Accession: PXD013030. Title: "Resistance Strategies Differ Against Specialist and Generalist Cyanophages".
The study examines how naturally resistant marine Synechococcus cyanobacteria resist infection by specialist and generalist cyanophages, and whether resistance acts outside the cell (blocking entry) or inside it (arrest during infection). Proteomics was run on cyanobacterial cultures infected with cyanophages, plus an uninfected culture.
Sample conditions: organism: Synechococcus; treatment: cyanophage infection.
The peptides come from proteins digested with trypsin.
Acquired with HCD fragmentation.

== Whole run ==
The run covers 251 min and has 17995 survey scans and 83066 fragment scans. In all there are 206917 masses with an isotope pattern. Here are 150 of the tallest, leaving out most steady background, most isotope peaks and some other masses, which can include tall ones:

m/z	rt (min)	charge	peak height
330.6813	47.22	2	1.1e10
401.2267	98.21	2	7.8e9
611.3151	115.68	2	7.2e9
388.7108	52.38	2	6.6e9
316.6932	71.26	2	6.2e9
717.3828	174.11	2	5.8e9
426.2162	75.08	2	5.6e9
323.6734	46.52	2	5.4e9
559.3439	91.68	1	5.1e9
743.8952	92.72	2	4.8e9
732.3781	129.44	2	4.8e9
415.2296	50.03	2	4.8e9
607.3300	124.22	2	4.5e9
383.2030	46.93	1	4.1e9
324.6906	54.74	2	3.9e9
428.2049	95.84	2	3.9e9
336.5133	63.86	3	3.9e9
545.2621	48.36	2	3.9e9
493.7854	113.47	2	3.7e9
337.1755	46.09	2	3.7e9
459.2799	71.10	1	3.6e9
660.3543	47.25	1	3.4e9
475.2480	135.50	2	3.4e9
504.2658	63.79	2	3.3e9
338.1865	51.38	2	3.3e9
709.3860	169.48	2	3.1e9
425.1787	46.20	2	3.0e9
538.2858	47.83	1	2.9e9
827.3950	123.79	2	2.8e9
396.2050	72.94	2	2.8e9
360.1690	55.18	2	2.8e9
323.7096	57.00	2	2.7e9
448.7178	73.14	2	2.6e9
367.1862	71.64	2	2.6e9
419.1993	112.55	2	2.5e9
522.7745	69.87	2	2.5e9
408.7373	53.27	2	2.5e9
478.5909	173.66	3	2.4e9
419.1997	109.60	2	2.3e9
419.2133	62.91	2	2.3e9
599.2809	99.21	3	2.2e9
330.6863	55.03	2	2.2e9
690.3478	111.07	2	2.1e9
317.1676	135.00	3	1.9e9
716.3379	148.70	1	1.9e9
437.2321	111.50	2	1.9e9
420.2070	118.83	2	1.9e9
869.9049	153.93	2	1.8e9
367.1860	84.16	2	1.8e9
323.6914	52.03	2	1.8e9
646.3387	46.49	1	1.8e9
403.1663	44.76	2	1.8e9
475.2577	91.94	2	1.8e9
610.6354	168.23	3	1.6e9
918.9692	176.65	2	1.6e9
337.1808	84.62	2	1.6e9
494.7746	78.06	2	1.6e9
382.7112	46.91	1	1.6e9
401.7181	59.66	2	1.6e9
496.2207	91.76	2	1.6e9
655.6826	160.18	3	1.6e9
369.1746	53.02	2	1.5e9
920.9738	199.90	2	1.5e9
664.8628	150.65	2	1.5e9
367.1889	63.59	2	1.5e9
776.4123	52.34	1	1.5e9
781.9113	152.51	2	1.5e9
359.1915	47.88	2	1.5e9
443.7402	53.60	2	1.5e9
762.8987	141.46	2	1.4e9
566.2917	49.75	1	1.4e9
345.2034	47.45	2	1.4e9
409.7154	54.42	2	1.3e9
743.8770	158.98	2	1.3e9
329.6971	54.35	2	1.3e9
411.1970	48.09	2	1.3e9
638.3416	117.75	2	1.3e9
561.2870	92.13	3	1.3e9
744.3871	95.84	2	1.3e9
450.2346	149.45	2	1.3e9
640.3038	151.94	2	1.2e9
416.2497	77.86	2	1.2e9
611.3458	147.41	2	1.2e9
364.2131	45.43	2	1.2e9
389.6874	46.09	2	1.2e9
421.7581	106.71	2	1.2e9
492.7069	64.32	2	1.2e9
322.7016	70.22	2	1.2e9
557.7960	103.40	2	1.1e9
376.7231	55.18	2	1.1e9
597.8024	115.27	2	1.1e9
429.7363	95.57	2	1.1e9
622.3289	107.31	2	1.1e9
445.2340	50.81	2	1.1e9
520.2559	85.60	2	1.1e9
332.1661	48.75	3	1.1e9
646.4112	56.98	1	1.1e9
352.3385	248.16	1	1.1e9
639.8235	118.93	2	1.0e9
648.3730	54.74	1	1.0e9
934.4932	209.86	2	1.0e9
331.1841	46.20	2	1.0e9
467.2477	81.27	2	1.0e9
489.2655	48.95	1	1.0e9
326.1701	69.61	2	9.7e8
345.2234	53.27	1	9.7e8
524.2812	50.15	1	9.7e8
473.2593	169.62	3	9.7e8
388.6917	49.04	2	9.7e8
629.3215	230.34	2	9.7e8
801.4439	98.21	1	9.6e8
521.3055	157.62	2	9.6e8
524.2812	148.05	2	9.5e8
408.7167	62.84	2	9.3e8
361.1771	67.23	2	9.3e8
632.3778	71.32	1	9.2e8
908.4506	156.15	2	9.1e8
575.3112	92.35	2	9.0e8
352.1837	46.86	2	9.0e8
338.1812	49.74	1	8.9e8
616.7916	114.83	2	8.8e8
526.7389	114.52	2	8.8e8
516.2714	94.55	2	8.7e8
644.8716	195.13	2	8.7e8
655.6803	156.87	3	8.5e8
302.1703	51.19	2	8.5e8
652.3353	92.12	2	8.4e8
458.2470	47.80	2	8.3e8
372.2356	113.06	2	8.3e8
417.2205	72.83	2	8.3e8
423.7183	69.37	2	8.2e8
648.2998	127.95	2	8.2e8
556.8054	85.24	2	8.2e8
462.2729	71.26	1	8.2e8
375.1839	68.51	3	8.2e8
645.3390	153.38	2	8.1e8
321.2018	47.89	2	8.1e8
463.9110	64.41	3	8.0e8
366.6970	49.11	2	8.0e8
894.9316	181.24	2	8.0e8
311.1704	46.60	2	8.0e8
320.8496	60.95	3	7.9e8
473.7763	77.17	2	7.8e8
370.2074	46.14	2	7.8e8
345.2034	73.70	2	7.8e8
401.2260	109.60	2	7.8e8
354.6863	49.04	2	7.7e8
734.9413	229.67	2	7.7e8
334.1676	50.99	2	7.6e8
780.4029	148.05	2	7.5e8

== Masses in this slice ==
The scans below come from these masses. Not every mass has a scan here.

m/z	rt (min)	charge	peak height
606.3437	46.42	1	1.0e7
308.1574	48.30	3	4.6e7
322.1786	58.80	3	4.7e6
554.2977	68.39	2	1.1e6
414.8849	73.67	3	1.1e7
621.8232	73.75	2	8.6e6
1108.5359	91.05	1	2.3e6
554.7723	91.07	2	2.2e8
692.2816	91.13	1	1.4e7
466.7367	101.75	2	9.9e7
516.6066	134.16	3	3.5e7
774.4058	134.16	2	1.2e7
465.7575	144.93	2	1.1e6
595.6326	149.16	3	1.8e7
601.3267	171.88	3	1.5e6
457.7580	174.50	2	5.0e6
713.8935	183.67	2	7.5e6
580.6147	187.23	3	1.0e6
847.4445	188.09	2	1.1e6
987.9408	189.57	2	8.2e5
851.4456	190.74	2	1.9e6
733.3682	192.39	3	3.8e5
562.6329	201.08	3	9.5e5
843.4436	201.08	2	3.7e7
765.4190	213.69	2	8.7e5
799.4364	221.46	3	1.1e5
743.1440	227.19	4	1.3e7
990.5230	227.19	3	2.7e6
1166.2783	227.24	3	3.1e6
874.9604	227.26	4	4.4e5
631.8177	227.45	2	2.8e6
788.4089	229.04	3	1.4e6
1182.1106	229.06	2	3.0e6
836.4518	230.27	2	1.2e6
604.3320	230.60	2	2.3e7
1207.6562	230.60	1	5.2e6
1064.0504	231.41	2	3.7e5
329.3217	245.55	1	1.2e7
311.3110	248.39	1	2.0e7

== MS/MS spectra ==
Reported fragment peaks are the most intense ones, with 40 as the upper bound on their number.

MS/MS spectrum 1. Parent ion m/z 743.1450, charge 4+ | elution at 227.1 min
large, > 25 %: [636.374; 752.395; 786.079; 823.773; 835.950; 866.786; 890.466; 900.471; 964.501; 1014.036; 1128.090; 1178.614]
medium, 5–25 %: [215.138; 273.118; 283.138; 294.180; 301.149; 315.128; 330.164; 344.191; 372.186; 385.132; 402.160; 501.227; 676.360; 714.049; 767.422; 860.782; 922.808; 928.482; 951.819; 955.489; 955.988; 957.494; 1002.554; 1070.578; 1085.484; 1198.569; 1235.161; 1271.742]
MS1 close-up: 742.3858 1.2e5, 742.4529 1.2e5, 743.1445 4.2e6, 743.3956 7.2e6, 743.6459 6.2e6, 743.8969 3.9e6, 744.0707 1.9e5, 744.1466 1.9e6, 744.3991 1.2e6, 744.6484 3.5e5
Ions assigned: 294.180 [y2 +FK]; 1002.554 [y9]; 1271.742 [y11 +LR]; 636.374 [y11(2+)]; 767.422 [y13(2+) +FD]; 835.950 [y14(2+) +H]; 900.471 [y15(2+) +E]; 964.501 [y16(2+) +Q]; 1014.036 [y17(2+) +V]; 676.360 [y17(3+)]; 1070.578 [y18(2+) +L]; 714.049 [y18(3+)]; 1128.090 [y19(2+) +D]; 752.395 [y19(3+)]; 1178.614 [y20(2+) +T]; 786.079 [y20(3+)]; 1235.161 [y21(2+) +L]; 823.773 [y21(3+)]; 866.786 [y22(3+) +E]; 890.466 [y23(3+) +A]; 928.482 [y24(3+) +N]; 957.494 [y25(3+) +S]; 301.149 [b3 +VSN]; 372.186 [b4 +A]; 501.227 [b5 +E]; 955.489 [y16-H2O(2+)]; 955.988 [y16-NH3(2+)]; 283.138 [b3-H2O]; 344.191 [a4]; 215.138 [internal-LT]; 273.118 [internal-SNA]; 315.128 [internal-NAE]; 330.164 [internal-LTD]; 402.160 [internal-SNAE]
Matches:
1. VSNAELTDLVQEHFDLRPGAIIEQFK (90%)

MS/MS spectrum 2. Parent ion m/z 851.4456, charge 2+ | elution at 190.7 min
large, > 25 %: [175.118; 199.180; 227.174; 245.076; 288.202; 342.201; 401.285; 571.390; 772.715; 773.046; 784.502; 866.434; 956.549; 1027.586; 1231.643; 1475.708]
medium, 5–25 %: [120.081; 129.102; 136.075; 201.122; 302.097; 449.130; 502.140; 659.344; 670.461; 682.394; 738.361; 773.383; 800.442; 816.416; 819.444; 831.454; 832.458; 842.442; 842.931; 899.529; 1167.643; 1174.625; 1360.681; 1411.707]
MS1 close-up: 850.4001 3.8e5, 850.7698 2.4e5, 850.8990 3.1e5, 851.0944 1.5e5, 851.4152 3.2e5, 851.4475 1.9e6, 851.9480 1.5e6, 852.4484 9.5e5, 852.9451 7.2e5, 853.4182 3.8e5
Ions assigned: 175.118 [y1 +R]; 288.202 [y2 +L]; 401.285 [y3 +L]; 571.390 [y5 +GL]; 670.461 [y6 +V]; 784.502 [y7 +N]; 899.529 [y8 +D]; 956.549 [y9 +G]; 1027.586 [y10 +A]; 1174.625 [y11 +M(ox)]; 1231.643 [y12 +G]; 1360.681 [y13 +E]; 1475.708 [y14 +D]; 738.361 [y14(2+)]; 227.174 [b2 +LL]; 342.201 [b3 +D]; 1167.643 [y12-CH4SO]; 1411.707 [y14-CH4SO]; 199.180 [a2]; 819.444 [precursor-CH4SO(2+)]; 842.442 [precursor-H2O(2+)]; 842.931 [precursor-NH3(2+)]; 245.076 [internal-DE]; 302.097 [internal-DEG]; 449.130 [internal-DEGM(ox)]
Matches:
1. LLDEGM(ox)AGDNVGLLLR (99%)

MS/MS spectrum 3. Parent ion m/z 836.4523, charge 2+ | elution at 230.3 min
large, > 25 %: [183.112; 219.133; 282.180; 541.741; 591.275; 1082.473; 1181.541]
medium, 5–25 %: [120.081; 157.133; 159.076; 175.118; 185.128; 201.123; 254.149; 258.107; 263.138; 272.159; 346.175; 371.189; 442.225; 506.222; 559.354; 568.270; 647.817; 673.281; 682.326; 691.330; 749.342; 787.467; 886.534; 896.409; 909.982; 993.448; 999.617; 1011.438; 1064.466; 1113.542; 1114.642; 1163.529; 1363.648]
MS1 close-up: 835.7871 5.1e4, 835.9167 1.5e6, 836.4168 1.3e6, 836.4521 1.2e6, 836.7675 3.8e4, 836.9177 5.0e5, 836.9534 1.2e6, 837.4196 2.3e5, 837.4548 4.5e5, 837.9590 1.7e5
Ions assigned: 175.118 [y1 +R]; 559.354 [y5]; 787.467 [y7 +ID]; 886.534 [y8 +V]; 999.617 [y9 +L]; 1114.642 [y10 +D]; 673.281 [b6]; 1113.542 [b10]
Matches:
1. M(ox)LD(-h2o)SLDLVIDTIVAR (15%)
2. M(ox)ID(-h2o)SLDLVIDTIVAR (15%)
3. M(ox)LDS(-h2o)LDLVIDTIVAR (10%)

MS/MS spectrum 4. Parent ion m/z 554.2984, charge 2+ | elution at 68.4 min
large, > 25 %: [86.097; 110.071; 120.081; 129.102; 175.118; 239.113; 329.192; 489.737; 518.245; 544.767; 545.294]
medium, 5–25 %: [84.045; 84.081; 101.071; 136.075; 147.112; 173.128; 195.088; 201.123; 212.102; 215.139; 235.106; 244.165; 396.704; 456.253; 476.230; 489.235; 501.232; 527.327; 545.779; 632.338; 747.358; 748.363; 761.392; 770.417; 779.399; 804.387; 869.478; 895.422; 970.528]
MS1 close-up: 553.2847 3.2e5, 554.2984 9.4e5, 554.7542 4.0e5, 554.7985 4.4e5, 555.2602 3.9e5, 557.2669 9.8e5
Ions assigned: 175.118 [y1 +R]; 329.192 [y3 +PG]; 770.417 [y7]; 869.478 [y8 +V]; 970.528 [y9 +T]; 239.113 [b2 +HT]; 779.399 [b7]; 761.392 [b7-H2O]; 545.294 [precursor-H2O(2+)]; 545.779 [precursor-NH3(2+)]; 173.128 [internal-TV-CO]; 201.123 [internal-TV]; 86.097 [imm L/I]; 110.071 [imm H]
Matches:
1. HTVVLNDPGR (50%)
2. HTVVINDPGR (50%)
The I/L forms fit the peaks equally well.

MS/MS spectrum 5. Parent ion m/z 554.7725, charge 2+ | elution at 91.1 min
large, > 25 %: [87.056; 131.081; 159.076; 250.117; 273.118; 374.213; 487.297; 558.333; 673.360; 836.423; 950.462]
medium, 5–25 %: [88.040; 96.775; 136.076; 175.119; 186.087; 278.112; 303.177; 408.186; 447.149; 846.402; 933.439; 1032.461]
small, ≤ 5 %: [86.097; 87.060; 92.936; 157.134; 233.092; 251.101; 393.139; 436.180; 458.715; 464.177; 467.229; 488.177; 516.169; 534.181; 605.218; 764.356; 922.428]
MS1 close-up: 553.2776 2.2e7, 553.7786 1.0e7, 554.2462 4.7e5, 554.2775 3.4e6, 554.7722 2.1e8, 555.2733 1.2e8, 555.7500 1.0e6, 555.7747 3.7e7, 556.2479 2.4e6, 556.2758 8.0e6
Ions assigned: 175.119 [y1 +R]; 303.177 [y2 +Q]; 374.213 [y3 +A]; 487.297 [y4 +I]; 558.333 [y5 +A]; 673.360 [y6 +D]; 836.423 [y7 +Y]; 950.462 [y8 +N]; 159.076 [b2 +SA]; 273.118 [b3 +N]; 436.180 [b4 +Y]; 933.439 [y8-NH3]; 534.181 [b5-NH3]; 605.218 [b6-NH3]; 131.081 [a2]; 408.186 [a4]; 186.087 [internal-AN]; 250.117 [internal-NY-CO]; 278.112 [internal-NY]; 393.139 [internal-NYD]; 464.177 [internal-ANYD]; 86.097 [imm L/I]; 87.056 [imm N]; 88.040 [imm D]; 136.076 [imm Y]
Matches:
1. SANYDAIAQR (99%)

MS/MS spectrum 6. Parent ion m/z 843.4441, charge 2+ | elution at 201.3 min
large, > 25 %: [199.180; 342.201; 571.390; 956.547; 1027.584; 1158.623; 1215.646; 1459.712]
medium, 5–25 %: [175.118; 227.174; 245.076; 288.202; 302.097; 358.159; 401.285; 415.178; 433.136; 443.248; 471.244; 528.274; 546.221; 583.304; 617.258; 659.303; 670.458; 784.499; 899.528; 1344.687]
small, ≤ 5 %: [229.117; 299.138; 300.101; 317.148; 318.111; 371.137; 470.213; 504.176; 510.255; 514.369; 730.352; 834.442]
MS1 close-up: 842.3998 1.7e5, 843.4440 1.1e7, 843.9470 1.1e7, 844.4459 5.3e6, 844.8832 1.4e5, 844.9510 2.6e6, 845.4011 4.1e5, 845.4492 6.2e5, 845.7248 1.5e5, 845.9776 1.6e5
Relative to scan 2, the neutral mass is about 16.00 Da lighter. Shared peaks include scan 2's y2, y3, y5, y6, y7, y8, y9 and y10. Moved by the same mass: that scan's y11 to 1158.623, y12 to 1215.646, y13 to 1344.687, y14 to 1459.712.
Ions assigned: 175.118 [y1 +R]; 288.202 [y2 +L]; 401.285 [y3 +L]; 514.369 [y4 +L]; 571.390 [y5 +G]; 670.458 [y6 +V]; 784.499 [y7 +N]; 899.528 [y8 +D]; 956.547 [y9 +G]; 1027.584 [y10 +A]; 1158.623 [y11 +M]; 1215.646 [y12 +G]; 1344.687 [y13 +E]; 1459.712 [y14 +D]; 227.174 [b2 +LL]; 342.201 [b3 +D]; 471.244 [b4 +E]; 659.303 [b6 +GM]; 510.255 [b5-H2O]; 199.180 [a2]; 443.248 [a4]; 834.442 [precursor-H2O(2+)]; 229.117 [internal-LD]; 245.076 [internal-DE]; 300.101 [internal-EGM-H2O]; 302.097 [internal-DEG]; 318.111 [internal-EGM]; 358.159 [internal-LDE]; 415.178 [internal-LDEG]; 433.136 [internal-DEGM]
Matches:
1. LLDEGMAGDNVGLLLR (99%)

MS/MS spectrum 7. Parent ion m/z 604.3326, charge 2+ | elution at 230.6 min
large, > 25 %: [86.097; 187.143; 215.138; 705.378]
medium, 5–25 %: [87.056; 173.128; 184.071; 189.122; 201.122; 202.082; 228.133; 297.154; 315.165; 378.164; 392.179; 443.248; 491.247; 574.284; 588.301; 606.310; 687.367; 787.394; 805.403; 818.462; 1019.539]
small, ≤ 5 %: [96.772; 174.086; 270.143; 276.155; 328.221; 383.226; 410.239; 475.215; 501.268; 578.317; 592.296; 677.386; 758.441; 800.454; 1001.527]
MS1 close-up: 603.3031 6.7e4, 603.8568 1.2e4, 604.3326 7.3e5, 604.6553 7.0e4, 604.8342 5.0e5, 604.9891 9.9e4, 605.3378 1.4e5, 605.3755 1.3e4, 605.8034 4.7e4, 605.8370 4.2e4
Ions assigned: 189.122 [y2 +LG]; 276.155 [y3 +S]; 215.138 [b2 +TL]; 328.221 [b3 +L]; 443.248 [b4 +D]; 606.310 [b5 +Y]; 705.378 [b6 +V]; 818.462 [b7 +I]; 1019.539 [b9 +NS]; 588.301 [b5-H2O]; 687.367 [b6-H2O]; 800.454 [b7-H2O]; 1001.527 [b9-H2O]; 187.143 [a2]; 578.317 [a5]; 677.386 [a6]; 173.128 [internal-SL-CO]; 174.086 [internal-NS-CO]; 184.071 [internal-NS-H2O]; 201.122 [internal-SL]; 202.082 [internal-NS]; 228.133 [internal-IN]; 297.154 [internal-INS-H2O]; 315.165 [internal-INS]; 378.164 [internal-DYV]; 392.179 [internal-LDY]; 491.247 [internal-LDYV]; 86.097 [imm L/I]; 87.056 [imm N]
Matches:
1. TLLDYVINSLG (99%)

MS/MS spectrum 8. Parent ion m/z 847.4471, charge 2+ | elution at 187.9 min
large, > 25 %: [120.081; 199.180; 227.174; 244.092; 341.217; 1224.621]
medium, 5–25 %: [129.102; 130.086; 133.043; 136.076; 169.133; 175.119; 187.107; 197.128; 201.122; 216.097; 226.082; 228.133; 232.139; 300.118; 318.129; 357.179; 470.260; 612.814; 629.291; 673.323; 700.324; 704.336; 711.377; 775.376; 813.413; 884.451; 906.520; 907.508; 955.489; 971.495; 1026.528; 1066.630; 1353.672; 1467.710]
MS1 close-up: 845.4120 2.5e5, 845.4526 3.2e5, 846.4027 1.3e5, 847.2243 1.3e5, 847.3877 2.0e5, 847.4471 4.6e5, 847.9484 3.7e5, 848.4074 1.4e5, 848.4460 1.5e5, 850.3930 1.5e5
Ions assigned: 629.291 [y5]; 700.324 [y6 +A]; 813.413 [y7 +L]; 884.451 [y8 +A]; 955.489 [y9 +A]; 1026.528 [y10 +A]; 1224.621 [y12 +PT]; 612.814 [y12(2+)]; 1353.672 [y13 +E]; 1467.710 [y14 +N]; 227.174 [b2 +IL]; 341.217 [b3 +N]; 470.260 [b4 +E]; 129.102 [y1-H2O]; 130.086 [y1-NH3]; 199.180 [a2]; 216.097 [internal-NE-CO]; 226.082 [internal-NE-H2O]; 228.133 [internal-LN]; 244.092 [internal-NE]; 357.179 [internal-LNE]; 120.081 [imm F]; 136.076 [imm Y]
Matches:
1. ILNEPTAAALAYGFDK (90%)

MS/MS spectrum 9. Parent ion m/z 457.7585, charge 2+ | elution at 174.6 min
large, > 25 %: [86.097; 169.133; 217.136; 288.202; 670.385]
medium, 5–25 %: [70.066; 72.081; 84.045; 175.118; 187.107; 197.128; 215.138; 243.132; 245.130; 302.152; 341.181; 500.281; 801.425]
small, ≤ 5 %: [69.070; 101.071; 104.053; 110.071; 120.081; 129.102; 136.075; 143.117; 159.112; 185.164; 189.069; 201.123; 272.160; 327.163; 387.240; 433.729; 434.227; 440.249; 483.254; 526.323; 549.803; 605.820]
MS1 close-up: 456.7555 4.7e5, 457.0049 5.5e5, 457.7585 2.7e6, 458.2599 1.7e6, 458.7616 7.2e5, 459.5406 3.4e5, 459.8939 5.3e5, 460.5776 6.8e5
Ions assigned: 175.118 [y1 +R]; 288.202 [y2 +L]; 500.281 [y4 +PD]; 670.385 [y6 +GL]; 801.425 [y7 +M]; 245.130 [b2 +IM]; 302.152 [b3 +G]; 483.254 [y4-NH3]; 217.136 [a2]; 189.069 [internal-MG]; 70.066 [imm P]; 86.097 [imm L/I]; 104.053 [imm M]
Matches:
1. IMGLPDLR (99%)

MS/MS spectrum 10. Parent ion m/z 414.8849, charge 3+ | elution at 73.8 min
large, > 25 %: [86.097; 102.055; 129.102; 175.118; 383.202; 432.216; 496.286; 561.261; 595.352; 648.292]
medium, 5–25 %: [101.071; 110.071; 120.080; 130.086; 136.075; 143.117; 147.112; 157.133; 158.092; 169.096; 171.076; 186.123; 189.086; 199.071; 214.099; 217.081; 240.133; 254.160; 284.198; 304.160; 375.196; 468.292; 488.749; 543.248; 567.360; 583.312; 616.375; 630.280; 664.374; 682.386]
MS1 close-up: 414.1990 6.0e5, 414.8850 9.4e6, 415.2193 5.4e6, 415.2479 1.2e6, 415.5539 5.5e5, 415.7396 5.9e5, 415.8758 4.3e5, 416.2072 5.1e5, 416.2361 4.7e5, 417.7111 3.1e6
Ions assigned: 175.118 [y1 +R]; 304.160 [y2 +E]; 375.196 [y3 +A]; 432.216 [y4 +G]; 561.261 [y5 +E]; 648.292 [y6 +S]; 254.160 [b2 +RP]; 383.202 [b3 +E]; 496.286 [b4 +L]; 595.352 [b5 +V]; 682.386 [b6 +S]; 158.092 [y1-NH3]; 543.248 [y5-H2O]; 630.280 [y6-H2O]; 240.133 [b4-NH3(2+)]; 664.374 [b6-H2O]; 468.292 [a4]; 567.360 [a5]; 189.086 [internal-SE-CO]; 199.071 [internal-SE-H2O]; 217.081 [internal-SE]; 86.097 [imm L/I]; 102.055 [imm E]
Matches:
1. RPELVSEGAER (99%)

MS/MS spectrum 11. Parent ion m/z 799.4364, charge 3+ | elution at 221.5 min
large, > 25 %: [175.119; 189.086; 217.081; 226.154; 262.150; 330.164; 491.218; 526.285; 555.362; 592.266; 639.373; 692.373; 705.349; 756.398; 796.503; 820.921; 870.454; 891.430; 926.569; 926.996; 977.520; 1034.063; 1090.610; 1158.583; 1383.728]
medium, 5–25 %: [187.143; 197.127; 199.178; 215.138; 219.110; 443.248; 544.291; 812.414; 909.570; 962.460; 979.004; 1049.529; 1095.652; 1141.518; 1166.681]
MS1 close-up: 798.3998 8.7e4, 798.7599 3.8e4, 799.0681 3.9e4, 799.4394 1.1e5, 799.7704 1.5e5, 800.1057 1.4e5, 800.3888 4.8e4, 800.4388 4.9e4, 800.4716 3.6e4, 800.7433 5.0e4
Ions assigned: 175.119 [y1 +R]; 262.150 [y2 +S]; 491.218 [y5 +GGD]; 592.266 [y6 +T]; 705.349 [y7 +I]; 891.430 [y8 +W]; 962.460 [y9 +A]; 1158.583 [y11 +PV]; 1383.728 [y13 +PK]; 692.373 [y13(2+)]; 756.398 [y15(2+) +GA]; 820.921 [y16(2+) +E]; 870.454 [y17(2+) +V]; 926.996 [y18(2+) +L]; 977.520 [y19(2+) +T]; 1034.063 [y20(2+) +L]; 1090.610 [y21(2+) +I]; 217.081 [b2 +SE]; 330.164 [b3 +I]; 443.248 [b4 +L]; 544.291 [b5 +T]; 812.414 [y16-NH3(2+)]; 526.285 [b5-H2O]; 639.373 [b6-H2O]; 189.086 [a2]; 187.143 [internal-LT-CO]; 197.127 [internal-PV]; 215.138 [internal-LT]; 226.154 [internal-PK]
Matches:
1. SEILTLVEGAPKPVAWITGGDSR (90%)

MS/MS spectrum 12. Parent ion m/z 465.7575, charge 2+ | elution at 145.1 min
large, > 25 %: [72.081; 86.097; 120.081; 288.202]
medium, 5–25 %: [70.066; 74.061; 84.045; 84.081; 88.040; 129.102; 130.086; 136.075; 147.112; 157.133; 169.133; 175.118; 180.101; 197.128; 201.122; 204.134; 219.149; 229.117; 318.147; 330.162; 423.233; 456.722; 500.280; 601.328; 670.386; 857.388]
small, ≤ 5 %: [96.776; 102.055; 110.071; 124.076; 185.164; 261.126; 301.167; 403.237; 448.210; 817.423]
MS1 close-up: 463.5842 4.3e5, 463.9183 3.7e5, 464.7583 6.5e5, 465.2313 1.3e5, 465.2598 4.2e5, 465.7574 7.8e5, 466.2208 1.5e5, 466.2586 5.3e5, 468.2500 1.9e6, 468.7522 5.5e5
Relative to scan 9, this peptide measures about 16.00 Da heavier. Shared peaks include scan 9's y1, y2, y4 and y6. Moved by the same mass: that scan's b2 to 261.126, b3 to 318.147, y7 to 817.423.
Ions assigned: 175.118 [y1 +R]; 288.202 [y2 +L]; 500.280 [y4 +PD]; 670.386 [y6 +GL]; 817.423 [y7 +M(ox)]; 261.126 [b2 +IM(ox)]; 318.147 [b3 +G]; 197.128 [b2-CH4SO]; 201.122 [internal-DL-CO]; 229.117 [internal-DL]; 70.066 [imm P]; 86.097 [imm L/I]; 88.040 [imm D]
Matches:
1. IM(ox)GLPDLR (99%)

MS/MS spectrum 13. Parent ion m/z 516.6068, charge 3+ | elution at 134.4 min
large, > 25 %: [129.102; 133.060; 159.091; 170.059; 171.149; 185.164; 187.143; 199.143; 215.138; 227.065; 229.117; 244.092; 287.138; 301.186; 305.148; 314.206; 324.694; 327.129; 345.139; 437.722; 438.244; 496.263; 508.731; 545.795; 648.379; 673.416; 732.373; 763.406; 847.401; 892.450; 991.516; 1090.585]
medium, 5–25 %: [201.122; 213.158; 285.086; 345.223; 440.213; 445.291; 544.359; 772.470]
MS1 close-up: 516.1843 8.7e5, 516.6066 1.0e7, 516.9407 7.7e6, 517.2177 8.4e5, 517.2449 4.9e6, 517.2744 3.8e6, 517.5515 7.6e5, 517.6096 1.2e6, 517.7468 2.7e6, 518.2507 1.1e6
Ions assigned: 301.186 [y3 +GPK]; 438.244 [y4 +H]; 648.379 [y6 +PI]; 324.694 [y6(2+)]; 763.406 [y7 +D]; 892.450 [y8 +E]; 991.516 [y9 +V]; 496.263 [y9(2+)]; 1090.585 [y10 +V]; 545.795 [y10(2+)]; 244.092 [b2 +DQ]; 345.139 [b3 +T]; 129.102 [y1-H2O]; 437.722 [y8-H2O(2+)]; 227.065 [b2-NH3]; 327.129 [b3-H2O]; 440.213 [b4-H2O]; 171.149 [internal-VV-CO]; 185.164 [internal-IV-CO]; 187.143 [internal-TI-CO]; 199.143 [internal-VV]; 201.122 [internal-VE-CO]; 213.158 [internal-IV]; 215.138 [internal-TI]; 229.117 [internal-VE]; 314.206 [internal-TIV]
Matches:
1. DQTIVVEDPIHGPK (99%)

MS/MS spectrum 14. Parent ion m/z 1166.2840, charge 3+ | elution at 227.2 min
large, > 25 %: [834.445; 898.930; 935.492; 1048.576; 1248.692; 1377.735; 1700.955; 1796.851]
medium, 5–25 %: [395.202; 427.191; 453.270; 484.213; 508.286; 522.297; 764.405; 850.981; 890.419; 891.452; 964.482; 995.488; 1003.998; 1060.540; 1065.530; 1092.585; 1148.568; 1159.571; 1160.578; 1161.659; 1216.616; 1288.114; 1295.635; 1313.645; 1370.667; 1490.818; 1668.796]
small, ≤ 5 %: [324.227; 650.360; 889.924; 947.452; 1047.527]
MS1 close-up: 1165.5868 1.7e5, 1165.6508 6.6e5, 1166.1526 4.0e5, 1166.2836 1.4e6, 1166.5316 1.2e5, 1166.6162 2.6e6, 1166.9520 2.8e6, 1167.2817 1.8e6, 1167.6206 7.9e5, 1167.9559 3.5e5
Ions assigned: 395.202 [y3 +YGR]; 508.286 [y4 +L]; 834.445 [y7 +PTQ]; 935.492 [y8 +T]; 1048.576 [y9 +L]; 1161.659 [y10 +L]; 1248.692 [y11 +S]; 1377.735 [y12 +E]; 1490.818 [y13 +I]; 1700.955 [y15 +PL]; 850.981 [y15(2+)]; 1092.585 [y20(2+)]; 522.297 [b5]; 650.360 [b7 +GA]; 764.405 [b8 +N]; 964.482 [b10 +AE]; 1065.530 [b11 +T]; 1313.645 [b13 +TF]; 1370.667 [b14 +G]; 1668.796 [b17 +PSN]; 1796.851 [b18 +Q]; 898.930 [b18(2+)]; 947.452 [b19(2+) +P]; 1003.998 [b20(2+) +L]; 1060.540 [b21(2+) +I]; 1047.527 [b11-H2O]; 1148.568 [b12-H2O]; 1295.635 [b13-H2O]; 889.924 [b18-H2O(2+)]; 890.419 [b18-NH3(2+)]; 995.488 [b20-NH3(2+)]; 1159.571 [b23-H2O(2+)]; 1216.616 [b24-NH3(2+)]; 324.227 [internal-PLI]; 427.191 [internal-PSNQ]; 453.270 [internal-PLIE]
Matches:
1. VLTHAGANAETTFGPSNQPLIESLLTPTQLYGR (90%)

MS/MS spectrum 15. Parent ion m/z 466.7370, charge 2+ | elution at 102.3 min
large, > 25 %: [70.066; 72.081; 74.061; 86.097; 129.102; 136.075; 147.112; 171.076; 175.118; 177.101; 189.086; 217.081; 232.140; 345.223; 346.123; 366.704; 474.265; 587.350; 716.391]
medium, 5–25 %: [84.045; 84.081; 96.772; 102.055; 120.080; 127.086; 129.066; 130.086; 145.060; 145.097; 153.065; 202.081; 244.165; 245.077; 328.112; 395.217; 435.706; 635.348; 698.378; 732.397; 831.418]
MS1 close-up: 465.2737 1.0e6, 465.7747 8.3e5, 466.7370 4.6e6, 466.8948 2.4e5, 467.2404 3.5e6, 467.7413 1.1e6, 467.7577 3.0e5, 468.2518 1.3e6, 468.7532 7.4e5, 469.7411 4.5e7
Ions assigned: 175.118 [y1 +R]; 232.140 [y2 +G]; 345.223 [y3 +I]; 474.265 [y4 +E]; 587.350 [y5 +L]; 716.391 [y6 +E]; 831.418 [y7 +D]; 217.081 [b2 +TD]; 346.123 [b3 +E]; 698.378 [y6-H2O]; 328.112 [b3-H2O]; 74.061 [a1]; 189.086 [a2]; 245.077 [internal-DE]; 84.045 [imm E-H2O]; 86.097 [imm L/I]; 102.055 [imm E]
Matches:
1. TDELEIGR (99%)

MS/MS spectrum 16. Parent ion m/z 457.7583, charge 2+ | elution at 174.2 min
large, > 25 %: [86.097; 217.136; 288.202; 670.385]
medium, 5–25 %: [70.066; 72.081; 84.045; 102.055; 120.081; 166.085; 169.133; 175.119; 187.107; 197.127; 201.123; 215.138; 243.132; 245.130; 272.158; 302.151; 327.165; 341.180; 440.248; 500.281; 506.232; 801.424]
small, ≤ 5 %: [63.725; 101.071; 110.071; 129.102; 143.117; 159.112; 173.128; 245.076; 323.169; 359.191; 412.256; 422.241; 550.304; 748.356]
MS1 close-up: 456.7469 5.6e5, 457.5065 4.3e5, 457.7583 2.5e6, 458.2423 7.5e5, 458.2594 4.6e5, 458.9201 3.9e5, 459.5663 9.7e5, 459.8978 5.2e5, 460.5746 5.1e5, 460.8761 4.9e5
Same precursor as scan 9 and at about the same time. The peaks in common include that scan's b2, b3, y1, y2, y4, y6 and y7.
Ions assigned: 175.119 [y1 +R]; 288.202 [y2 +L]; 500.281 [y4 +PD]; 670.385 [y6 +GL]; 801.424 [y7 +M]; 245.130 [b2 +IM]; 302.151 [b3 +G]; 217.136 [a2]; 70.066 [imm P]; 86.097 [imm L/I]
Matches:
1. IMGLPDLR (99%)

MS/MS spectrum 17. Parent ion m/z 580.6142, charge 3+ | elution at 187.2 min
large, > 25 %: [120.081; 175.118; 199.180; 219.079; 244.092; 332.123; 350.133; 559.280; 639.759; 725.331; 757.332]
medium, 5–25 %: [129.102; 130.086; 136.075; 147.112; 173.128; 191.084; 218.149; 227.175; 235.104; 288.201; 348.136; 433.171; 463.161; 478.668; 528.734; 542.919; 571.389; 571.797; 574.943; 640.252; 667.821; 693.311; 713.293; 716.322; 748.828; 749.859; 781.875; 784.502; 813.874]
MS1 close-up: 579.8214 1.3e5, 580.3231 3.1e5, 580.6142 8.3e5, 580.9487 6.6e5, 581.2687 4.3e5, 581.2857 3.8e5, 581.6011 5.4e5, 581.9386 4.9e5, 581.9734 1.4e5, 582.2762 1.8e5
Ions assigned: 175.118 [y1 +R]; 288.201 [y2 +L]; 571.389 [y5 +GLL]; 784.502 [y7 +NV]; 757.332 [y14(2+)]; 813.874 [y15(2+) +L]; 542.919 [y15(3+)]; 227.175 [b2 +LL]; 725.331 [y14-CH4SO(2+)]; 781.875 [y15-CH4SO(2+)]; 199.180 [a2]; 559.280 [precursor-CH4SO(3+)]; 574.943 [precursor-NH3(3+)]
Matches:
1. LLDEGM(ox)AGDNVGLLLR, carrying a calcium ion in place of two protons (+37.947 Da) at an undetermined site (40%)

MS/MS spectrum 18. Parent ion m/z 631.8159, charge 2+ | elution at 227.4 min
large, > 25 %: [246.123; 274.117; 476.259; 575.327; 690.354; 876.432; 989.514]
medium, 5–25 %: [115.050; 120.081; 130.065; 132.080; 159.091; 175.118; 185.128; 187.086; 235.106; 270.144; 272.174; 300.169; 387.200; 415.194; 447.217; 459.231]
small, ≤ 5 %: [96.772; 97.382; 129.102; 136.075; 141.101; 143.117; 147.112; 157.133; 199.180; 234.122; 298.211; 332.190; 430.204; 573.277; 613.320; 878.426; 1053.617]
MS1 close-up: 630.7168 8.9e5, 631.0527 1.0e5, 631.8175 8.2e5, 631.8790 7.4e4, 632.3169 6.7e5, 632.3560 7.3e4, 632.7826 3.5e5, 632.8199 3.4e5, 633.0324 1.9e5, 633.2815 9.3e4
Ions assigned: 175.118 [y1 +R]; 476.259 [y4 +PGF]; 575.327 [y5 +V]; 690.354 [y6 +D]; 876.432 [y7 +W]; 989.514 [y8 +L]; 274.117 [b2 +SW]; 387.200 [b3 +L]; 573.277 [b4 +W]; 459.231 [y4-NH3]; 430.204 [y7-NH3(2+)]; 246.123 [a2]; 272.174 [internal-WL-CO]; 300.169 [internal-WL]; 415.194 [internal-LWD]; 120.081 [imm F]; 159.091 [imm W]
Matches:
1. SWLWDVPGFR (99%)

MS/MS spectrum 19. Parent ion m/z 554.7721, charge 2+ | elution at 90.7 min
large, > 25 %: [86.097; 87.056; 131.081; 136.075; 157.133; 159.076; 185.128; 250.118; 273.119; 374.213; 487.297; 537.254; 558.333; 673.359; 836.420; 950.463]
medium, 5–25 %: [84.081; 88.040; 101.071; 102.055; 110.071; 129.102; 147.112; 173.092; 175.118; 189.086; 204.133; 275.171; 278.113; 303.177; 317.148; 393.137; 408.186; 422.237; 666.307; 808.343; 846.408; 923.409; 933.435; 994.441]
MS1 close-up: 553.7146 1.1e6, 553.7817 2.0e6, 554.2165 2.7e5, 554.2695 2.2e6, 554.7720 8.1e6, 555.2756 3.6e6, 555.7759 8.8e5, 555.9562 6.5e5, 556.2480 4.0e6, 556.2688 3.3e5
Same precursor as scan 5 and at about the same time. The peaks in common include that scan's y1, y2, y3, y4, y5, y6, y7 and y8.
Ions assigned: 175.118 [y1 +R]; 303.177 [y2 +Q]; 374.213 [y3 +A]; 487.297 [y4 +I]; 558.333 [y5 +A]; 673.359 [y6 +D]; 836.420 [y7 +Y]; 950.463 [y8 +N]; 159.076 [b2 +SA]; 273.119 [b3 +N]; 933.435 [y8-NH3]; 131.081 [a2]; 157.133 [internal-AI-CO]; 185.128 [internal-AI]; 250.118 [internal-NY-CO]; 278.113 [internal-NY]; 393.137 [internal-NYD]; 86.097 [imm L/I]; 87.056 [imm N]; 88.040 [imm D]; 101.071 [imm Q]; 136.075 [imm Y]
Matches:
1. SANYDAIAQR (99%)

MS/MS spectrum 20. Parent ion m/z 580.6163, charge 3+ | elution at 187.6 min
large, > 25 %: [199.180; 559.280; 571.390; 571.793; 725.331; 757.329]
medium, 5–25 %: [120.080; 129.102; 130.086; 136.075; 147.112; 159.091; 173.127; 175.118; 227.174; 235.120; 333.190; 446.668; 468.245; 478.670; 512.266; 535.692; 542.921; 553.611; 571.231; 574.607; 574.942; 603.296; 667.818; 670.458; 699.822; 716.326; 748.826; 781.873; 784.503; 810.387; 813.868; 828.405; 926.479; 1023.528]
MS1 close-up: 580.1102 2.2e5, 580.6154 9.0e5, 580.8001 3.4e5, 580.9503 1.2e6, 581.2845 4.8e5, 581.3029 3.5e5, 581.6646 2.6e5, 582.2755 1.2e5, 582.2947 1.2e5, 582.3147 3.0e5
Ions assigned: 175.118 [y1 +R]; 571.390 [y5]; 670.458 [y6 +V]; 784.503 [y7 +N]; 699.822 [y13(2+)]; 757.329 [y14(2+) +D]; 542.921 [y15(3+) +L]; 227.174 [b2 +LL]; 725.331 [y14-CH4SO(2+)]; 748.826 [y14-NH3(2+)]; 199.180 [a2]; 559.280 [precursor-CH4SO(3+)]; 574.607 [precursor-H2O(3+)]; 574.942 [precursor-NH3(3+)]
Matches:
1. LLDEGM(ox)AGDNVGLLLR plus a potassium ion in place of a proton (+37.956 Da), site not determined (40%)

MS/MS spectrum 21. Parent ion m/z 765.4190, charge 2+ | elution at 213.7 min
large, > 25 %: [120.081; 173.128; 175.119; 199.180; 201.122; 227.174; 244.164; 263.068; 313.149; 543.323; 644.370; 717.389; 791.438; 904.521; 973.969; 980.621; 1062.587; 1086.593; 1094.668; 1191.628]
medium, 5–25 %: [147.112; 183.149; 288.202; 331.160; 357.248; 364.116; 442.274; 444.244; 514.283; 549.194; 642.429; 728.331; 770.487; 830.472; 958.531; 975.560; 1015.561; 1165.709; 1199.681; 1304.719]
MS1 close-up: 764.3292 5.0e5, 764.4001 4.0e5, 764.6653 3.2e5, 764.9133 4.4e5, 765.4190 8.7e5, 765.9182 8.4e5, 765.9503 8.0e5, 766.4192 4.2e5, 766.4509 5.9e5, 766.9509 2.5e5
Ions assigned: 147.112 [y1 +K]; 244.164 [y2 +P]; 357.248 [y3 +L]; 543.323 [y4 +W]; 717.389 [y6 +SS]; 830.472 [y7 +L]; 958.531 [y8 +Q]; 1086.593 [y9 +Q]; 1199.681 [y10 +L]; 331.160 [b3 +TTQ]; 444.244 [b4 +L]; 313.149 [b3-H2O]
Matches:
1. TTQLQQLSSWLPK (99%)

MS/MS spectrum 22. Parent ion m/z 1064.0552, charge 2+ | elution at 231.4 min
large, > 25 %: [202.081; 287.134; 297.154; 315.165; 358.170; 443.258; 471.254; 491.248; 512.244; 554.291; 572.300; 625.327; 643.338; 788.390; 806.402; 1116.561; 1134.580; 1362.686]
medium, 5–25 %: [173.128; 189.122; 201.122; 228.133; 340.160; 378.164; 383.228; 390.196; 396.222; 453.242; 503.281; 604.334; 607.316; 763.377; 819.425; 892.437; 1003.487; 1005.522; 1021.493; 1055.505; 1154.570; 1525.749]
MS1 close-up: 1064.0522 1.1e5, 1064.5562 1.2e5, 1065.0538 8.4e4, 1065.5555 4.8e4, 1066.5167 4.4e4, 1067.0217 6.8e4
Relative to scan 7, the neutral mass is about 919.45 Da heavier. Shared peaks include scan 7's y2. Moved by the same mass: scan 7's b2 to 1134.580 (b11 here), b4 to 1362.686 (b13 here), b5 to 1525.749 (b14 here).
Ions assigned: 189.122 [y2 +LG]; 390.196 [y4 +NS]; 503.281 [y5 +I]; 287.134 [b3 +SAQ]; 358.170 [b4 +A]; 471.254 [b5 +L]; 572.300 [b6 +T]; 643.338 [b7 +A]; 806.402 [b8 +Y]; 1021.493 [b10 +NT]; 1134.580 [b11 +L]; 1362.686 [b13 +LD]; 1525.749 [b14 +Y]; 340.160 [b4-H2O]; 453.242 [b5-H2O]; 554.291 [b6-H2O]; 625.327 [b7-H2O]; 788.390 [b8-H2O]; 1003.487 [b10-H2O]; 1116.561 [b11-H2O]; 443.258 [a5]; 173.128 [internal-SL-CO]; 201.122 [internal-SL]; 202.081 [internal-NS]; 228.133 [internal-IN]; 297.154 [internal-INS-H2O]; 315.165 [internal-INS]; 378.164 [internal-DYV]; 491.248 [internal-LDYV]
Matches:
1. SAQALTAYNTLLDYVINSLG (99%)

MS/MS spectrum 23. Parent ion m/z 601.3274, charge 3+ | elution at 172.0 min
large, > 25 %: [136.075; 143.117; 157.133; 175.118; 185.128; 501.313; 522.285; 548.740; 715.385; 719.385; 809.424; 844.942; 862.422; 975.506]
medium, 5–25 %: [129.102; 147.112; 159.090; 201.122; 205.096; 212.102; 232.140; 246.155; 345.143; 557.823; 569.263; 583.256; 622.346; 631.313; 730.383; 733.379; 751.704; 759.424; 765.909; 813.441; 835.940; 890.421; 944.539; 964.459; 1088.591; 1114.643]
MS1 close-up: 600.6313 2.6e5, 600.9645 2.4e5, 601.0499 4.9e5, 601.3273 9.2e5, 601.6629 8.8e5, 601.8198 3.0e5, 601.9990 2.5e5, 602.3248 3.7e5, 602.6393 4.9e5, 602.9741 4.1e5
Ions assigned: 147.112 [y1 +K]; 759.424 [y7]; 944.539 [y8 +K(cam)]; 1114.643 [y10 +GI]; 557.823 [y10(2+)]; 622.346 [y11(2+) +E]; 715.385 [y12(2+) +W]; 765.909 [y13(2+) +T]; 809.424 [y14(2+) +S]; 844.942 [y15(2+) +A]; 185.128 [b2 +IA]; 129.102 [y1-H2O]; 835.940 [y15-H2O(2+)]; 157.133 [a2]; 159.090 [imm W]
Matches:
1. IASTWEGIK(cam)AAEVLEK (90%)

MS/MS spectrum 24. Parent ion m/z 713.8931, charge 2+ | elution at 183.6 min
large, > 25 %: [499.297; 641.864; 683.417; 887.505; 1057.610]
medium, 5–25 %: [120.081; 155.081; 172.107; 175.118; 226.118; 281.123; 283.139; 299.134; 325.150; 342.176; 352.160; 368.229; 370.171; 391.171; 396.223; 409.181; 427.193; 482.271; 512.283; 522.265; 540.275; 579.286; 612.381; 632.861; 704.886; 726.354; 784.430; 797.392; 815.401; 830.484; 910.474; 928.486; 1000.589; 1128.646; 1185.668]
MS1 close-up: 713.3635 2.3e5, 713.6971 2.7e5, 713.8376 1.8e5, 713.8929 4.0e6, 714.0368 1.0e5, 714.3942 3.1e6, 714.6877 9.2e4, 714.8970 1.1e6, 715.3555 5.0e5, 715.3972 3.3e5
Ions assigned: 175.118 [y1 +R]; 499.297 [y4 +PIN]; 612.381 [y5 +I]; 683.417 [y6 +A]; 830.484 [y7 +F]; 887.505 [y8 +G]; 1000.589 [y9 +L]; 1057.610 [y10 +G]; 1128.646 [y11 +A]; 1185.668 [y12 +G]; 641.864 [y13(2+) +P]; 299.134 [b4]; 370.171 [b5 +A]; 427.193 [b6 +G]; 540.275 [b7 +L]; 815.401 [b10 +GFA]; 928.486 [b11 +I]; 482.271 [y4-NH3]; 281.123 [b4-H2O]; 352.160 [b5-H2O]; 409.181 [b6-H2O]; 522.265 [b7-H2O]; 579.286 [b8-H2O]; 726.354 [b9-H2O]; 797.392 [b10-H2O]; 910.474 [b11-H2O]; 342.176 [a5]; 512.283 [a7]; 704.886 [precursor-H2O(2+)]; 155.081 [internal-GP]; 226.118 [internal-PGA]; 283.139 [internal-GPGA]; 396.223 [internal-PGAGL]; 120.081 [imm F]
Matches:
1. SGPGAGLGFAIPINR (99%)

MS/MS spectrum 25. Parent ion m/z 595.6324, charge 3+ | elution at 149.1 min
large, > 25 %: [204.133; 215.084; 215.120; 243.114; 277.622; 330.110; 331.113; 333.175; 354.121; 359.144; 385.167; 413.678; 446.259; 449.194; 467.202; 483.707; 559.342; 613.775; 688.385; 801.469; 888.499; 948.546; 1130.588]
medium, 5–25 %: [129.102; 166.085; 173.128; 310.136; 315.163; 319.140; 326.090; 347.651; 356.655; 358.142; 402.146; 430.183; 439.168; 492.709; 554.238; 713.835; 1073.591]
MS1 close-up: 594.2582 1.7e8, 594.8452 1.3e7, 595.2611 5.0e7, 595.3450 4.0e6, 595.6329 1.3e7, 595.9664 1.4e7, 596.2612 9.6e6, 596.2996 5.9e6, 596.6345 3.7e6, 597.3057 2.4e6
Ions assigned: 204.133 [y2 +GK]; 333.175 [y3 +E]; 446.259 [y4 +L]; 559.342 [y5 +L]; 688.385 [y6 +E]; 801.469 [y7 +L]; 888.499 [y8 +S]; 1073.591 [y11 +GGA]; 1130.588 [y12 +G]; 354.121 [b3 +M(ox)S(-h2o)H]; 467.202 [b4 +I]; 554.238 [b5 +S]; 277.622 [b5(2+)]; 356.655 [b7(2+) +TG]; 385.167 [b8(2+) +G]; 413.678 [b9(2+) +G]; 449.194 [b10(2+) +A]; 492.709 [b11(2+) +S]; 613.775 [b13(2+) +LE]; 129.102 [y1-H2O]; 315.163 [y3-H2O]; 215.120 [y4-NH3(2+)]; 319.140 [b6-H2O(2+)]; 347.651 [b7-H2O(2+)]; 483.707 [b11-H2O(2+)]
Matches:
1. M(ox)S(-h2o)HISTGGGASLELLEGK (75%)
2. M(ox)SHIS(-h2o)TGGGASLELLEGK (10%)
Positional isomers that this scan does not fully resolve.

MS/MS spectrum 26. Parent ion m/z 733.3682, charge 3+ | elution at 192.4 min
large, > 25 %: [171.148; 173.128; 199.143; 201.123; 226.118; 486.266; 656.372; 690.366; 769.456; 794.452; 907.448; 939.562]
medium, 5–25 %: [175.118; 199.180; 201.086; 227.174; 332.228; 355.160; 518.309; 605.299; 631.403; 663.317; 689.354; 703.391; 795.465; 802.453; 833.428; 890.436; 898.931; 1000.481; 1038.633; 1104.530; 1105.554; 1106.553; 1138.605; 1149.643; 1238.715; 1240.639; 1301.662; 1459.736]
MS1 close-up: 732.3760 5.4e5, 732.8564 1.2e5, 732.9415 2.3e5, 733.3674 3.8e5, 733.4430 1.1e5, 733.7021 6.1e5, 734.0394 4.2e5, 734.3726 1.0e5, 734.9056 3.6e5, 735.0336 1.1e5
Ions assigned: 332.228 [y2 +K(cam)K]; 518.309 [y3 +W]; 794.452 [y5 +YL]; 1138.605 [y8 +NMV]; 1301.662 [y9 +Y]; 1459.736 [y11 +SA]; 907.448 [y14(2+) +PQE]; 1000.481 [y16(2+) +AD]; 199.143 [b2 +VV]; 898.931 [y14-NH3(2+)]; 171.148 [a2]; 226.118 [internal-PQ]; 355.160 [internal-PQE]
Matches:
1. VVADPQESAYNMVYLWK(cam)K (70%)
2. VVADPQESAYNMVYLWKK(cam) (5%)
Positional isomers that this scan does not fully resolve.

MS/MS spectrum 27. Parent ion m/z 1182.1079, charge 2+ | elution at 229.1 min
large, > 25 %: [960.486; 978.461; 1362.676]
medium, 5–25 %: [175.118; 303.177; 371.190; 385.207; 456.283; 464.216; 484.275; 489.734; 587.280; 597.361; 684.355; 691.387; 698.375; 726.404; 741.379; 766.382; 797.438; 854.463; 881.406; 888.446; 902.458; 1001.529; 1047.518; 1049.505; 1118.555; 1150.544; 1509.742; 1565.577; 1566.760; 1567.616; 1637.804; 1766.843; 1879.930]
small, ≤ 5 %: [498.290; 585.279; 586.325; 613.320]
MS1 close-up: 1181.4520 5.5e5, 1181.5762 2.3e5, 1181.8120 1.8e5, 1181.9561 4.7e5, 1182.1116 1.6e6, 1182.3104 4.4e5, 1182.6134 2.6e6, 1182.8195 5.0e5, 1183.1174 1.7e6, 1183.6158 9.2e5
Ions assigned: 175.118 [y1 +R]; 303.177 [y2 +Q]; 691.387 [y6]; 960.486 [y9 +PGD]; 1047.518 [y10 +S]; 1118.555 [y11 +A]; 1362.676 [y13 +PF]; 1509.742 [y14 +F]; 1566.760 [y15 +G]; 1637.804 [y16 +A]; 1766.843 [y17 +E]; 1879.930 [y18 +I]; 385.207 [b4]; 484.275 [b5 +V]; 597.361 [b6 +I]; 726.404 [b7 +E]; 797.438 [b8 +A]; 854.463 [b9 +G]; 1001.529 [b10 +F]; 456.283 [a5]; 371.190 [internal-GVDV]
Matches:
1. LGVDVIEAGFPFASPGDFAAVQR (99%)

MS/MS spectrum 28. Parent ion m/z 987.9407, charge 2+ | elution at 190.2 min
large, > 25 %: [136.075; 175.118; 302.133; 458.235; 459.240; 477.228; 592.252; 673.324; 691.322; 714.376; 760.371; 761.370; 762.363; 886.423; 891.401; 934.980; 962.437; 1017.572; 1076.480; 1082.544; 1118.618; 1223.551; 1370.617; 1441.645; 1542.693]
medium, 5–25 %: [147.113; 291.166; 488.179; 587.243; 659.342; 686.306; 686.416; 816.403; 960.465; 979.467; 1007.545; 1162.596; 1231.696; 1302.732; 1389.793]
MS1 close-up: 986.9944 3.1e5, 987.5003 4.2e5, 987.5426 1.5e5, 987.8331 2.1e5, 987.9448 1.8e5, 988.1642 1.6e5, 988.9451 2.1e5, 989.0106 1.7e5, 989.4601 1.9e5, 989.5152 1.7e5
Ions assigned: 147.113 [y1 +K]; 291.166 [y3 +SG]; 477.228 [y5 +GE]; 592.252 [y6 +D]; 691.322 [y7 +V]; 762.363 [y8 +A]; 891.401 [y9 +E]; 962.437 [y10 +A]; 1076.480 [y11 +N]; 1223.551 [y12 +F]; 1370.617 [y13 +F]; 1441.645 [y14 +A]; 1542.693 [y15 +T]; 302.133 [b3 +VSD]; 587.243 [b6-H2O]
Matches:
1. VSDMTAFFNAEAVDGESGK (99%)

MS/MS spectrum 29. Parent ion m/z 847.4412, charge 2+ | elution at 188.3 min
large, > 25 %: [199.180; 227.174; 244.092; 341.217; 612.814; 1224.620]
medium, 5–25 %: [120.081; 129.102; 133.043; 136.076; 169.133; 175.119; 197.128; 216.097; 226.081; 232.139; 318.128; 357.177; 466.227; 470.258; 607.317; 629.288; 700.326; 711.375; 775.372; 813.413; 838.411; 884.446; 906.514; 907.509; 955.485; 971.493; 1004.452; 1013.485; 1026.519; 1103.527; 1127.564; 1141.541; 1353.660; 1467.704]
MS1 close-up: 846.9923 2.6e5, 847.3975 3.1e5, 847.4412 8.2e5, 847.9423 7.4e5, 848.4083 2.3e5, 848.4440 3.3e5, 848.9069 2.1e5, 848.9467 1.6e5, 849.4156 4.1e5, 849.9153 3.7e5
The same precursor as scan 8 and at about the same time. Shared peaks include scan 8's y7, y8, y9, y10, y12, y12(2+), y13 and y14.
Ions assigned: 466.227 [y4]; 629.288 [y5 +Y]; 700.326 [y6 +A]; 813.413 [y7 +L]; 884.446 [y8 +A]; 955.485 [y9 +A]; 1026.519 [y10 +A]; 1127.564 [y11 +T]; 1224.620 [y12 +P]; 612.814 [y12(2+)]; 1353.660 [y13 +E]; 1467.704 [y14 +N]; 227.174 [b2 +IL]; 341.217 [b3 +N]; 470.258 [b4 +E]; 129.102 [y1-H2O]; 199.180 [a2]; 216.097 [internal-NE-CO]; 226.081 [internal-NE-H2O]; 244.092 [internal-NE]; 357.177 [internal-LNE]; 120.081 [imm F]; 136.076 [imm Y]
Matches:
1. ILNEPTAAALAYGFDK (99%)

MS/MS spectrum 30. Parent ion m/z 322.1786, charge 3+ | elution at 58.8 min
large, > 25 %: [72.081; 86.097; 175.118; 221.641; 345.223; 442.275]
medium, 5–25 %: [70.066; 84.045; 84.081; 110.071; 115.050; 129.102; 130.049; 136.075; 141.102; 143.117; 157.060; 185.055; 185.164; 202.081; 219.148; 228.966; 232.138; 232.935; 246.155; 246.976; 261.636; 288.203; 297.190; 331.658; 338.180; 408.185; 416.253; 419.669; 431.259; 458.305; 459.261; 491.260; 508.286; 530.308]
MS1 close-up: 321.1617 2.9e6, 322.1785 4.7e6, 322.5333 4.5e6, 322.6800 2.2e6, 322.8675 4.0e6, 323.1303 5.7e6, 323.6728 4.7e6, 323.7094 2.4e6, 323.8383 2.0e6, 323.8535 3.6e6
Ions assigned: 175.118 [y1 +R]; 232.138 [y2 +G]; 508.286 [y4 +LY]; 491.260 [y4-NH3]; 84.081 [imm K-NH3]; 86.097 [imm L/I]; 136.075 [imm Y]
Matches:
1. KGDRLYGR (35%)

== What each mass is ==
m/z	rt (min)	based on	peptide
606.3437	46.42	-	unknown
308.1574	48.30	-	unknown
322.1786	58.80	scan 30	KGDRLYGR (only a guess)
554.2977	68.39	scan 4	HTVVLNDPGR (I or L uncertain)
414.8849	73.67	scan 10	RPELVSEGAER
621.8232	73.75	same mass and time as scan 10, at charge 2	RPELVSEGAER
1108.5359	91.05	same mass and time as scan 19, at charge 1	SANYDAIAQR
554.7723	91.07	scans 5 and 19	SANYDAIAQR
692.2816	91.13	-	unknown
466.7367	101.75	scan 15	TDELEIGR
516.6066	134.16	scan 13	DQTIVVEDPIHGPK
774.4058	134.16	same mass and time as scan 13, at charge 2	DQTIVVEDPIHGPK
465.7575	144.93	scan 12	IM(ox)GLPDLR
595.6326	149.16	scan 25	M(ox)S(-h2o)HISTGGGASLELLEGK (uncertain)
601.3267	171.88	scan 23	IASTWEGIK(cam)AAEVLEK
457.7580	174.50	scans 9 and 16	IMGLPDLR
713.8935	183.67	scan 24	SGPGAGLGFAIPINR
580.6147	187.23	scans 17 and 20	LLDEGM(ox)AGDNVGLLLR + a potassium ion in place of a proton (+37.956 Da) (site open) (only a guess)
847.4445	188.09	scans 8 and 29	ILNEPTAAALAYGFDK
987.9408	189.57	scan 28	VSDMTAFFNAEAVDGESGK
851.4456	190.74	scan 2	LLDEGM(ox)AGDNVGLLLR
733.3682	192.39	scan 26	VVADPQESAYNMVYLWK(cam)K (uncertain)
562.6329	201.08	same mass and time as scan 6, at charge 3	LLDEGMAGDNVGLLLR
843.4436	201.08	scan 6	LLDEGMAGDNVGLLLR
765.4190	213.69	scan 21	TTQLQQLSSWLPK
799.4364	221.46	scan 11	SEILTLVEGAPKPVAWITGGDSR
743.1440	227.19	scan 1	VSNAELTDLVQEHFDLRPGAIIEQFK
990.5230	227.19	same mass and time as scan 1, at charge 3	VSNAELTDLVQEHFDLRPGAIIEQFK
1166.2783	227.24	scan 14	VLTHAGANAETTFGPSNQPLIESLLTPTQLYGR
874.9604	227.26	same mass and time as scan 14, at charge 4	VLTHAGANAETTFGPSNQPLIESLLTPTQLYGR
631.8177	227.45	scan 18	SWLWDVPGFR
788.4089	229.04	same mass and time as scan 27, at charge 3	LGVDVIEAGFPFASPGDFAAVQR
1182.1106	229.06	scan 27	LGVDVIEAGFPFASPGDFAAVQR
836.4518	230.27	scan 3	M(ox)LD(-h2o)SLDLVIDTIVAR (only a guess)
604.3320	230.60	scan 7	TLLDYVINSLG
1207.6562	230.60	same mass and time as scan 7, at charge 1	TLLDYVINSLG
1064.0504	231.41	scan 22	SAQALTAYNTLLDYVINSLG
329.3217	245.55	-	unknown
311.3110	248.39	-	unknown